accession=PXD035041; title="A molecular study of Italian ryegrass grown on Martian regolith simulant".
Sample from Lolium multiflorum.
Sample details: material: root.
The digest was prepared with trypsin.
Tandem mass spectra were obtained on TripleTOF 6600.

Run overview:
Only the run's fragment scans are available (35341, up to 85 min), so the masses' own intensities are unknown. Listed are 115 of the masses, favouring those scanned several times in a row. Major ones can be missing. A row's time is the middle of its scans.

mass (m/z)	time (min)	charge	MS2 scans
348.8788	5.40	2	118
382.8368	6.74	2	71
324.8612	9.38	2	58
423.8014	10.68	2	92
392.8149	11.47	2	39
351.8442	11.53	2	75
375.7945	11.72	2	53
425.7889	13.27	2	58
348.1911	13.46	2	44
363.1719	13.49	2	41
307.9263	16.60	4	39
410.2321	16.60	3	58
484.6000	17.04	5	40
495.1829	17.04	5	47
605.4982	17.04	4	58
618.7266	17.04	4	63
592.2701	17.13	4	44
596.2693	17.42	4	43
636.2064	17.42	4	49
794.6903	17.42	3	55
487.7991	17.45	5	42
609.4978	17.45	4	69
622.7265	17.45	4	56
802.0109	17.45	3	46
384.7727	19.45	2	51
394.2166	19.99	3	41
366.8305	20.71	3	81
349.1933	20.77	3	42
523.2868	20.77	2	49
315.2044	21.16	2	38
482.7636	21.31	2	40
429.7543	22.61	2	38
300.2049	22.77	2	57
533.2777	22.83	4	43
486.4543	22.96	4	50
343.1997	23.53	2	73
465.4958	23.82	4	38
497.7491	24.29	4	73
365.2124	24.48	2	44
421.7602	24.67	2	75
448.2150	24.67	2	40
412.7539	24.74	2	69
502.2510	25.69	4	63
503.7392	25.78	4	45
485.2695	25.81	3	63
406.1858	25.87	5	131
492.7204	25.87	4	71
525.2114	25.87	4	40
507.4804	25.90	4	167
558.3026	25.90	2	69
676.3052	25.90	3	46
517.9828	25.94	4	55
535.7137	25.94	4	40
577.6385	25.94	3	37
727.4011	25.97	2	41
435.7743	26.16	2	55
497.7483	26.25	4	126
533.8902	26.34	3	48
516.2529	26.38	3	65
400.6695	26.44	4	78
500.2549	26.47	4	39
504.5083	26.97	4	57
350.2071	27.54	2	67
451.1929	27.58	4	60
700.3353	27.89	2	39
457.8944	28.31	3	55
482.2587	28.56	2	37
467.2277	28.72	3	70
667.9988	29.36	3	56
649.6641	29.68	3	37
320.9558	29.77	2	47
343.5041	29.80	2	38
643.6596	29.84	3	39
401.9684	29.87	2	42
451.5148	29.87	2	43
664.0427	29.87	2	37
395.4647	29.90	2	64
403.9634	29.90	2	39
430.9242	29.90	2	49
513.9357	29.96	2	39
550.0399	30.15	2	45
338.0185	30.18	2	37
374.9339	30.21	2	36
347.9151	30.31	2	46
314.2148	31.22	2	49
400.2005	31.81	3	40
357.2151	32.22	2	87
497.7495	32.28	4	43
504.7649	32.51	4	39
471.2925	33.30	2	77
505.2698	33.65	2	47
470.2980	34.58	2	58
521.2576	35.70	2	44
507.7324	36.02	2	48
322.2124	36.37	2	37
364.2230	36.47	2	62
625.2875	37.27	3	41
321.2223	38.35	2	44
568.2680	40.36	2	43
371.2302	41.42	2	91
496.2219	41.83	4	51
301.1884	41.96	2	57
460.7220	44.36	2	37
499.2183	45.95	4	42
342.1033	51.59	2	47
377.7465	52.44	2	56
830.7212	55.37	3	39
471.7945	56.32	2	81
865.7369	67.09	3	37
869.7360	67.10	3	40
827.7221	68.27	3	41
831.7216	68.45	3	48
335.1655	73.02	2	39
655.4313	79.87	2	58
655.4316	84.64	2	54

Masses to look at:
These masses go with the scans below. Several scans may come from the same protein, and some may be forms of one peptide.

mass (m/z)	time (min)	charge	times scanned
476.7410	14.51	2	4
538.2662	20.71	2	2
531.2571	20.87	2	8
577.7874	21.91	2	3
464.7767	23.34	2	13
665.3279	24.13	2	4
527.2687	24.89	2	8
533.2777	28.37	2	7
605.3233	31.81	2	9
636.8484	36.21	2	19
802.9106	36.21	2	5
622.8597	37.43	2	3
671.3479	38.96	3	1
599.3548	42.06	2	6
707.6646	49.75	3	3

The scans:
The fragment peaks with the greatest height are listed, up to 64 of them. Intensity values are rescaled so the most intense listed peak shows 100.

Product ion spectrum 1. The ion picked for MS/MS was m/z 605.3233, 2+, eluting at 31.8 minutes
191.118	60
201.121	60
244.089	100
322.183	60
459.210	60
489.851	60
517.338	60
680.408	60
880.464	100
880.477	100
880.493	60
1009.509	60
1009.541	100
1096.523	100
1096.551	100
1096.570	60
Sequences that fit: {"ISEEAYVSAIK": 0.99}
Protein: 5-methyltetrahydropteroyltriglutamate--homocysteine S-methyltransferase (QYE76_017746, A0AAD8W3I6)
Marked peaks: 201.121 b2, 459.210 b4, 517.338 y5, 680.408 y6, 880.477 y8, 1009.509 y9, 1096.551 y10

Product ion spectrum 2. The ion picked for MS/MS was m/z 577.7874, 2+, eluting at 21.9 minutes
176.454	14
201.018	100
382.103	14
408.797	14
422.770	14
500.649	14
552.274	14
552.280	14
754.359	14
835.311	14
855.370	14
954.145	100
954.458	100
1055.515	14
Sequences that fit: {"VTVTSDGNFSK": 0.99}
Protein: 60S ribosomal protein L22-2 (QYE76_038814, A0AAD8TAA6)
Marked peaks: 552.280 y5, 754.359 y7, 855.370 y8, 954.458 y9, 1055.515 y10

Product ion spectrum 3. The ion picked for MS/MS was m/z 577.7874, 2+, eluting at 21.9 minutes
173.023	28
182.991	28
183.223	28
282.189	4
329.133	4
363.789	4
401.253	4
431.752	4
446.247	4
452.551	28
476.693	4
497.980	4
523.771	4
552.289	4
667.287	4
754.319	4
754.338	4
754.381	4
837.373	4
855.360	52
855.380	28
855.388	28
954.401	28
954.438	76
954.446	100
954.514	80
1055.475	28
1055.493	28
The same precursor as scan 2 and at about the same time. Recurring here: scan 2's y5, y8, y9 and y10.
Sequences that fit: {"VTVTSDGNFSK": 0.99}
Protein: 60S ribosomal protein L22-2 (QYE76_038814, A0AAD8TAA6)
Marked peaks: 282.189 b3-H2O, 401.253 b4, 552.289 y5, 667.287 y6, 754.338 y7, 837.373 y8-H2O, 855.388 y8, 954.446 y9, 1055.493 y10

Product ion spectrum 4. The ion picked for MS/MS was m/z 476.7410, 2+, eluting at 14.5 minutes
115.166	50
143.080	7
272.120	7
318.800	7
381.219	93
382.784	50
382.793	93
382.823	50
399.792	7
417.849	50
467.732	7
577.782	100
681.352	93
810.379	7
Sequences that fit: {"AAETAQYAK": 0.90}
Protein: Uncharacterized protein (QYE76_016251, A0AAD8U9M2)
Marked peaks: 143.080 b2, 272.120 b3, 381.219 y3, 467.732 prec-H2O++, 681.352 y6, 810.379 y7

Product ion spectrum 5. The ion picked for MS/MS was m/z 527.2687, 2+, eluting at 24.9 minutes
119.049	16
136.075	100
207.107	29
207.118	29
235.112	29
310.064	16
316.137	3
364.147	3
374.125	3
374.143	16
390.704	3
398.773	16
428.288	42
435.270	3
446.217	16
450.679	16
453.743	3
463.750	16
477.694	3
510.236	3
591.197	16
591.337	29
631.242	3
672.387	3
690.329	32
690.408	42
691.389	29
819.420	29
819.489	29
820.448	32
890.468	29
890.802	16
Sequences that fit: {"YAEVM(diox)PALK": 0.90}
Protein: 5-methyltetrahydropteroyltriglutamate--homocysteine S-methyltransferase (QYE76_017746, A0AAD8W3I6)
Marked peaks: 136.075 imm(Y), 207.118 a2, 235.112 b2, 364.147 b3, 428.288 y4, 591.337 y5, 690.408 y6, 819.420 y7, 890.468 y8

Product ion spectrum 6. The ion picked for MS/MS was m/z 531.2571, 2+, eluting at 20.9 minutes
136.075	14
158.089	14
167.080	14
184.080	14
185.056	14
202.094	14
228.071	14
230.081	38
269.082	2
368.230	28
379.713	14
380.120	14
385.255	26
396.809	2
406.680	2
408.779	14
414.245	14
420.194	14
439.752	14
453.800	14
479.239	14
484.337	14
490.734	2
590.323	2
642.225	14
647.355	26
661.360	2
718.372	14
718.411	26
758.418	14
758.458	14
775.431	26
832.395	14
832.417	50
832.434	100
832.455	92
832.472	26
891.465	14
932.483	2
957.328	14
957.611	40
Sequences that fit: {"NDGGAM(diox)VPIR": 0.90}
Protein: S-adenosylmethionine synthase (QYE76_052767, A0AAD8SW75)
Marked peaks: 158.089 y1-NH3, 230.081 b2, 269.082 b3-H2O, 368.230 y3-NH3, 379.713 y7-NH3++, 385.255 y3, 484.337 y4, 647.355 y5, 718.411 y6, 758.418 y7-NH3, 775.431 y7, 832.434 y8

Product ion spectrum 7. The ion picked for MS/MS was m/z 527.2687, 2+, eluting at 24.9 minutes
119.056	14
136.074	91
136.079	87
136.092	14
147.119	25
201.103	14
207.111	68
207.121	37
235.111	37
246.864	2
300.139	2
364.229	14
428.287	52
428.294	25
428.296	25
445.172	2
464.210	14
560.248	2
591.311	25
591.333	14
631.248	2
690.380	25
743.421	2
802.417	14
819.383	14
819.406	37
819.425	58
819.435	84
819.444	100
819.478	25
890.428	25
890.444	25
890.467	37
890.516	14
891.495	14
Same precursor as scan 5 and at about the same time. Shared peaks include scan 5's b2, y4, y7 and y8.
Sequences that fit: {"YAEVM(diox)PALK": 0.90}
Protein: 5-methyltetrahydropteroyltriglutamate--homocysteine S-methyltransferase (QYE76_017746, A0AAD8W3I6)
Marked peaks: 136.074 imm(Y), 207.111 a2, 235.111 b2, 428.287 y4, 591.311 y5, 690.380 y6, 802.417 y7-NH3, 819.425 y7, 890.467 y8

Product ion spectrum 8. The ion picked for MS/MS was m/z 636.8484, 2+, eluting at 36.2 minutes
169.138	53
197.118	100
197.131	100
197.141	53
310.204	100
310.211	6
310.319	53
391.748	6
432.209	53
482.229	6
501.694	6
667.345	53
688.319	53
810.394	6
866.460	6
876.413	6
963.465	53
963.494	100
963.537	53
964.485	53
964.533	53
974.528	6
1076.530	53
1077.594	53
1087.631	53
Sequences that fit: {"PVIPAQYLDEK": 0.65}
Protein: S-adenosylmethionine synthase (QYE76_052767, A0AAD8SW75), if the peptide is right
Marked peaks: 169.138 a2, 197.131 b2, 310.211 b3, 482.229 y8++, 667.345 y5, 688.319 int(PAQYLD), 866.460 y7, 963.465 y8, 1076.530 y9

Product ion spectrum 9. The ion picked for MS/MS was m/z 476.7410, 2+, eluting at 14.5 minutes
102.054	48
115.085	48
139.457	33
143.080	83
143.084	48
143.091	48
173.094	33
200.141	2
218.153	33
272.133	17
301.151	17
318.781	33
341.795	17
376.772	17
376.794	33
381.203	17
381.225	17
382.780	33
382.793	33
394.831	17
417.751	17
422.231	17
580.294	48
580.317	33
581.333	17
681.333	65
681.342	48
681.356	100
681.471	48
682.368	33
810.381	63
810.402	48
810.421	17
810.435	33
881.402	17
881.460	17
Sequences that fit: {"AAETAQYAK": 0.99}
Protein: Uncharacterized protein (QYE76_016251, A0AAD8U9M2)
Marked peaks: 102.054 imm(E), 115.085 a2, 143.080 b2, 200.141 y2-H2O, 218.153 y2, 272.133 b3, 301.151 int(TAQ), 381.203 y3, 580.317 y5, 681.356 y6, 682.368 y6 13C, 810.402 y7, 881.460 y8

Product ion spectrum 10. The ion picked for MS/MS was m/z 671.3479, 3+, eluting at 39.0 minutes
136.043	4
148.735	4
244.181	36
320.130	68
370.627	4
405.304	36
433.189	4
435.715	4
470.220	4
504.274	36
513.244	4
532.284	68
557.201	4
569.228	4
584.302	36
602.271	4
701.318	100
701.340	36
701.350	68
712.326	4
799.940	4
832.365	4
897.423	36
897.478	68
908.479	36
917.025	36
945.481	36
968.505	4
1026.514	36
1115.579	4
Sequences that fit: {"VM(diox)VGLPTTGGVAPVPAAEEGK": 0.35}
Protein: Uncharacterized protein (QYE76_025653, A0AAD8VW74), if the peptide is right
Marked peaks: 320.130 int(M(diox)VG), 532.284 b5, 701.350 y7, 897.478 y9, 945.481 b10, 968.505 y10, 1026.514 b11-H2O, 1115.579 b12

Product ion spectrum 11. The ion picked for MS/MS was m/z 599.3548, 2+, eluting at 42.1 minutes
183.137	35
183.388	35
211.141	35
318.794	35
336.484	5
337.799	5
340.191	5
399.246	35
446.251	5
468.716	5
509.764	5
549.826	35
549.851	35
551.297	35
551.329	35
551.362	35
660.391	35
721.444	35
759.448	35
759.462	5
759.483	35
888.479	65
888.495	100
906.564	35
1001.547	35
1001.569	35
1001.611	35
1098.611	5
Sequences that fit: {"VPIEVTIGELK": 0.90}
Protein: NADP-dependent oxidoreductase domain-containing protein (QYE76_043276, A0AAD8WY29)
Marked peaks: 446.251 y4, 549.826 y10++, 660.391 y6, 759.462 y7, 888.495 y8, 1001.569 y9, 1098.611 y10

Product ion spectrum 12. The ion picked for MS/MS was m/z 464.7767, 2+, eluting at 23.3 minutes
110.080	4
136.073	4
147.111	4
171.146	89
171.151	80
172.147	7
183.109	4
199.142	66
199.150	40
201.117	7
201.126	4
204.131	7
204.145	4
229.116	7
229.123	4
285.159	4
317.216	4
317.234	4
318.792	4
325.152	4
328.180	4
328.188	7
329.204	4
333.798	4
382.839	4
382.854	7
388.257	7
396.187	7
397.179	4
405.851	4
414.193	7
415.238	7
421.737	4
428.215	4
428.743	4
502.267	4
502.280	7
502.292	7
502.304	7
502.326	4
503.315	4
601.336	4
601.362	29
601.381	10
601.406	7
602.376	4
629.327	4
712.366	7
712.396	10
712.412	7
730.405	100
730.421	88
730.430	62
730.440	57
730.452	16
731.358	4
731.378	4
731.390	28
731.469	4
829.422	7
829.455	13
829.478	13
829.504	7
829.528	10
Sequences that fit: {"VVEVNALGK": 0.99}
Protein: 5-methyltetrahydropteroyltriglutamate--homocysteine S-methyltransferase (QYE76_017746, A0AAD8W3I6)
Marked peaks: 147.111 y1, 171.151 a2, 199.142 b2, 204.131 y2, 285.159 int(VNA), 317.216 y3, 328.188 b3, 388.257 y4, 414.193 int(EVNA), 415.238 y8++, 502.304 y5, 503.315 y5 13C, 601.362 y6, 712.396 y7-H2O, 730.405 y7, 829.478 y8

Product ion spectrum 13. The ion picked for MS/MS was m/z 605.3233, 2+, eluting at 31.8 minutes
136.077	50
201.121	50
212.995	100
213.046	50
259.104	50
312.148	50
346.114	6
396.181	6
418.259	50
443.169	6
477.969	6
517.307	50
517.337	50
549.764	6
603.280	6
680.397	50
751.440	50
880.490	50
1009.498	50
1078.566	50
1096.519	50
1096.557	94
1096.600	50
The same precursor as scan 1 and at about the same time. The peaks in common include that scan's b2, y5, y6, y8, y9 and y10.
Sequences that fit: {"ISEEAYVSAIK": 0.99}
Protein: 5-methyltetrahydropteroyltriglutamate--homocysteine S-methyltransferase (QYE76_017746, A0AAD8W3I6)
Marked peaks: 136.077 imm(Y), 201.121 b2, 312.148 b3-H2O, 418.259 y4, 517.337 y5, 680.397 y6, 751.440 y7, 880.490 y8, 1009.498 y9, 1078.566 y10-H2O, 1096.557 y10

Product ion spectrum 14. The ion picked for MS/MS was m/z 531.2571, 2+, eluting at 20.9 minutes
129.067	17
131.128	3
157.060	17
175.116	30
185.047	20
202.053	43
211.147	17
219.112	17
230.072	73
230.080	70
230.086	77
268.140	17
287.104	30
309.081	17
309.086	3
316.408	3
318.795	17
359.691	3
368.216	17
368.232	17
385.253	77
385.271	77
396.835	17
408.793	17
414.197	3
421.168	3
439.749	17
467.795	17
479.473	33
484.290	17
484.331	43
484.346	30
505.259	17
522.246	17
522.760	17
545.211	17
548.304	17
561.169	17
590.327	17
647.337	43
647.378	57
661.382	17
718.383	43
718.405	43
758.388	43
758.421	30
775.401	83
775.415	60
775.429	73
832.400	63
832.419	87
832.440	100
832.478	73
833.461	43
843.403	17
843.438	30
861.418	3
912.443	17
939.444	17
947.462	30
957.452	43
The same precursor as scan 6 and at about the same time. Recurring here: that scan's b2, y3, y4, y7 and y8.
Sequences that fit: {"NDGGAM(diox)VPIR": 0.90}
Protein: S-adenosylmethionine synthase (QYE76_052767, A0AAD8SW75)
Marked peaks: 175.116 y1, 230.080 b2, 287.104 b3, 359.691 y6++, 368.232 y3-NH3, 385.253 y3, 484.331 y4, 522.246 prec-H2O++, 522.760 prec-NH3++, 561.169 b6-NH3, 647.337 y5, 718.383 y6, 758.388 y7-NH3, 775.415 y7, 832.440 y8, 947.462 y9

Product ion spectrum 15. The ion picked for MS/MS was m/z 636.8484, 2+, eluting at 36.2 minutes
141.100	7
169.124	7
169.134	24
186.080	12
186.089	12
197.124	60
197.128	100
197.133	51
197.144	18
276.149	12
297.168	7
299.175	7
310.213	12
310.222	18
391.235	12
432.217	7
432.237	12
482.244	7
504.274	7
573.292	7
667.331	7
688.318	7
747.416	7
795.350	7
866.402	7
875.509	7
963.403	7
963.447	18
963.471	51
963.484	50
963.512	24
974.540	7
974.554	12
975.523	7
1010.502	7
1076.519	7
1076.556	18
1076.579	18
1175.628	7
Sequences that fit: {"PVIPAQYLDEK": 0.99}
Protein: S-adenosylmethionine synthase (QYE76_052767, A0AAD8SW75)
Marked peaks: 169.134 a2, 197.128 b2, 276.149 y2, 310.213 b3, 482.244 y8++, 504.274 y4, 667.331 y5, 866.402 y7, 963.484 y8, 1076.556 y9, 1175.628 y10

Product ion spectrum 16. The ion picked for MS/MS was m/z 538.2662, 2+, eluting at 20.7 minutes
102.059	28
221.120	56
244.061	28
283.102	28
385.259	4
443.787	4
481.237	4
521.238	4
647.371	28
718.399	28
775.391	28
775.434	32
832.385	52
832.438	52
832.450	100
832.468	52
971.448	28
Sequences that fit: {"NEGGAM(diox)VPIR": 0.85}
Protein: a variant or close relative of S-adenosylmethionine synthase (QYE76_052767, A0AAD8SW75)
Marked peaks: 102.059 imm(E), 283.102 b3-H2O, 385.259 y3, 481.237 y9++, 647.371 y5, 718.399 y6, 775.434 y7, 832.438 y8

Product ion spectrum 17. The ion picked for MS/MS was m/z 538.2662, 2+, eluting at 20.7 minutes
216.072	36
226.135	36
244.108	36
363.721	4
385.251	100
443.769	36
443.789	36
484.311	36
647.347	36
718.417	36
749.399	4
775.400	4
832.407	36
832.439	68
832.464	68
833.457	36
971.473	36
Sequences that fit: {"NEGGAM(diox)VPIR": 0.90}
Protein: a variant or close relative of S-adenosylmethionine synthase (QYE76_052767, A0AAD8SW75)
Marked peaks: 385.251 y3, 484.311 y4, 647.347 y5, 718.417 y6, 775.400 y7, 832.439 y8

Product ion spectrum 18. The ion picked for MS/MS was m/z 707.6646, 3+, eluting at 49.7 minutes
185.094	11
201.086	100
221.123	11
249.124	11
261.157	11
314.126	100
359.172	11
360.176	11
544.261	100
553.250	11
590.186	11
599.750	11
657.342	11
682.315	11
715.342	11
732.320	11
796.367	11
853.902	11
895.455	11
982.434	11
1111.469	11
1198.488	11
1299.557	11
Sequences that fit: {"(ac)-AAETFLFTSESVNEGHPDK": 0.99}
Protein: S-adenosylmethionine synthase (QYE76_052767, A0AAD8SW75)
Marked peaks: 185.094 b2, 201.086 int(AE), 261.157 int(FL), 314.126 b3, 359.172 y3, 544.261 b5-H2O, 553.250 y5, 599.750 y11++, 657.342 b6-H2O, 682.315 y6, 715.342 y13-NH3++, 796.367 y7, 853.902 y15++, 895.455 y8, 982.434 y9, 1111.469 y10, 1198.488 y11, 1299.557 y12

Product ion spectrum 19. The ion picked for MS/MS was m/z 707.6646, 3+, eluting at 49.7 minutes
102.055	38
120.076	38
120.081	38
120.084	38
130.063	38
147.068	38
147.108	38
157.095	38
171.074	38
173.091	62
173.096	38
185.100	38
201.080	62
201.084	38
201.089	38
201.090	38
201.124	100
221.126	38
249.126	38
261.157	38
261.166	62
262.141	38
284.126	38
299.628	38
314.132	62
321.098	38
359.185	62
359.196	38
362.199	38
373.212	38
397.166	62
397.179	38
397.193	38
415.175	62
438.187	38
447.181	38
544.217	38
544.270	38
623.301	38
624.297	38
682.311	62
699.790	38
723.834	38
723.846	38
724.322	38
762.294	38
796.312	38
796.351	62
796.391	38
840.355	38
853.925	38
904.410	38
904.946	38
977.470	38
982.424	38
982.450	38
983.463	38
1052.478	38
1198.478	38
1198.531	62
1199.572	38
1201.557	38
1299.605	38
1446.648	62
The same precursor as scan 18 and at about the same time. The peaks in common include scan 18's b3, y6, y7 and y9.
Sequences that fit: {"(ac)-AAETFLFTSESVNEGHPDK": 0.99}
Protein: S-adenosylmethionine synthase (QYE76_052767, A0AAD8SW75)
Marked peaks: 102.055 imm(E), 120.081 imm(F), 147.108 y1, 157.095 a2, 262.141 y2, 314.132 b3, 359.196 y3, 397.166 b4-H2O, 415.175 b4, 682.311 y6, 723.834 y13++, 796.351 y7, 853.925 y15++, 904.410 y16++, 982.450 y9, 983.463 y9 13C, 1198.531 y11, 1299.605 y12, 1446.648 y13

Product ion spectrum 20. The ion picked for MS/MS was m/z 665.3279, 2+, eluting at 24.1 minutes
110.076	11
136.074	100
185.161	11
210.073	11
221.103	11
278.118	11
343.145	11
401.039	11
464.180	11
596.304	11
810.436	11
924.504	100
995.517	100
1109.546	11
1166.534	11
Sequences that fit: {"YGGGANTLAAGYSK": 0.99}
Protein: Uncharacterized protein (QYE76_041580, A0AAD8WTX8)
Marked peaks: 136.074 imm(Y), 278.118 b3, 596.304 y6, 810.436 y8, 924.504 y9, 995.517 y10, 1109.546 y12, 1166.534 y13

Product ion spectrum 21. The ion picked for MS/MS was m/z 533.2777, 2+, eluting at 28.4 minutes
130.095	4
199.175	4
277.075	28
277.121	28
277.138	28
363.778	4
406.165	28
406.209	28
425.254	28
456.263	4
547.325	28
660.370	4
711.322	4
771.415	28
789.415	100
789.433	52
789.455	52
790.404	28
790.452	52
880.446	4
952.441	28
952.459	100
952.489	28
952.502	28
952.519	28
Sequences that fit: {"IM(diox)EIASLEK": 0.90}
Protein: 60S ribosomal protein L22-2 (QYE76_038814, A0AAD8TAA6)
Marked peaks: 277.121 b2, 406.165 b3, 771.415 y7-H2O, 789.433 y7, 790.404 b7, 952.459 y8

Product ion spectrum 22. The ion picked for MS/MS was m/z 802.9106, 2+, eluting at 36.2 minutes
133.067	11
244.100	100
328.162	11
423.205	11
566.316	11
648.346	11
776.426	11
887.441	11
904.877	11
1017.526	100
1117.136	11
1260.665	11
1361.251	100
Sequences that fit: {"DQTGSVIQQATETVK": 0.90}
Protein: Uncharacterized protein (QYE76_016251, A0AAD8U9M2)
Marked peaks: 244.100 b2, 328.162 int(QQA), 648.346 y6, 776.426 y7, 887.441 y8-NH3, 1017.526 y9, 1260.665 y12

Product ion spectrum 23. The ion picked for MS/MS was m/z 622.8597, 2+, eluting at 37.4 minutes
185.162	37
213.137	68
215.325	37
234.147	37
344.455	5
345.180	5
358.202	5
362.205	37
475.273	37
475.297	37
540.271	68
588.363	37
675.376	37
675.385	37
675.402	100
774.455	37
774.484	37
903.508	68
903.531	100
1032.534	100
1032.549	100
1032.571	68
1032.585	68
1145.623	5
Sequences that fit: {"VLEEVSILQSK": 0.99}
Protein: 40S ribosomal protein S17 (QYE76_011573, A0AAD8X347)
Marked peaks: 185.162 a2, 234.147 y2, 345.180 y3-NH3, 362.205 y3, 475.297 y4, 588.363 y5, 675.402 y6, 774.484 y7, 903.508 y8, 1032.549 y9, 1145.623 y10

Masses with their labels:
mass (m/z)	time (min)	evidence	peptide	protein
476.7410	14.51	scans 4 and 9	AAETAQYAK	Uncharacterized protein (A0AAD8U9M2)
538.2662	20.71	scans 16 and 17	NEGGAM(diox)VPIR	a variant or close relative of S-adenosylmethionine synthase (A0AAD8SW75)
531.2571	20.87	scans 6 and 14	NDGGAM(diox)VPIR	S-adenosylmethionine synthase (A0AAD8SW75)
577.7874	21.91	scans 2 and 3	VTVTSDGNFSK	60S ribosomal protein L22-2 (A0AAD8TAA6)
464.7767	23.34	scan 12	VVEVNALGK	5-methyltetrahydropteroyltriglutamate--homocysteine S-methyltransferase (A0AAD8W3I6)
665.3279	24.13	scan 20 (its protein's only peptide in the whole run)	YGGGANTLAAGYSK	Uncharacterized protein (A0AAD8WTX8) (rests on one peptide)
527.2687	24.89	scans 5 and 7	YAEVM(diox)PALK	5-methyltetrahydropteroyltriglutamate--homocysteine S-methyltransferase (A0AAD8W3I6)
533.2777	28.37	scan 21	IM(diox)EIASLEK	60S ribosomal protein L22-2 (A0AAD8TAA6)
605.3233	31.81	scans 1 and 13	ISEEAYVSAIK	5-methyltetrahydropteroyltriglutamate--homocysteine S-methyltransferase (A0AAD8W3I6)
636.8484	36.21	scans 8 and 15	PVIPAQYLDEK	S-adenosylmethionine synthase (A0AAD8SW75)
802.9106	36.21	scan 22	DQTGSVIQQATETVK	Uncharacterized protein (A0AAD8U9M2)
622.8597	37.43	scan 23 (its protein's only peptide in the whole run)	VLEEVSILQSK	40S ribosomal protein S17 (A0AAD8X347) (rests on one peptide)
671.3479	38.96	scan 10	VM(diox)VGLPTTGGVAPVPAAEEGK (only a guess)	Uncharacterized protein (A0AAD8VW74), if the peptide is right
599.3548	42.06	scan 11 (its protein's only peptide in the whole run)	VPIEVTIGELK	NADP-dependent oxidoreductase domain-containing protein (A0AAD8WY29) (rests on one peptide)
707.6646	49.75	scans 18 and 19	(ac)-AAETFLFTSESVNEGHPDK	S-adenosylmethionine synthase (A0AAD8SW75)

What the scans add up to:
- Scans 1, 5, 7, 12 and 13: 3 peptides of 5-methyltetrahydropteroyltriglutamate--homocysteine S-methyltransferase (QYE76_017746, A0AAD8W3I6). These scans cover residues 359-367, 459-469 and 741-749 of its 766 residues.
- Scans 2, 3 and 21: 2 peptides of 60S ribosomal protein L22-2 (QYE76_038814, A0AAD8TAA6). These scans cover residues 34-42 and 71-81 of its 129 residues.
- Scans 4, 9 and 22: 2 peptides of Uncharacterized protein (QYE76_016251, A0AAD8U9M2). These scans cover residues 125-133 and 141-155 of its 196 residues.
- Scans 6, 14, 15, 16, 17, 18 and 19: 4 peptides of S-adenosylmethionine synthase (QYE76_052767, A0AAD8SW75) or of its close relatives. Scan 8 may belong here too.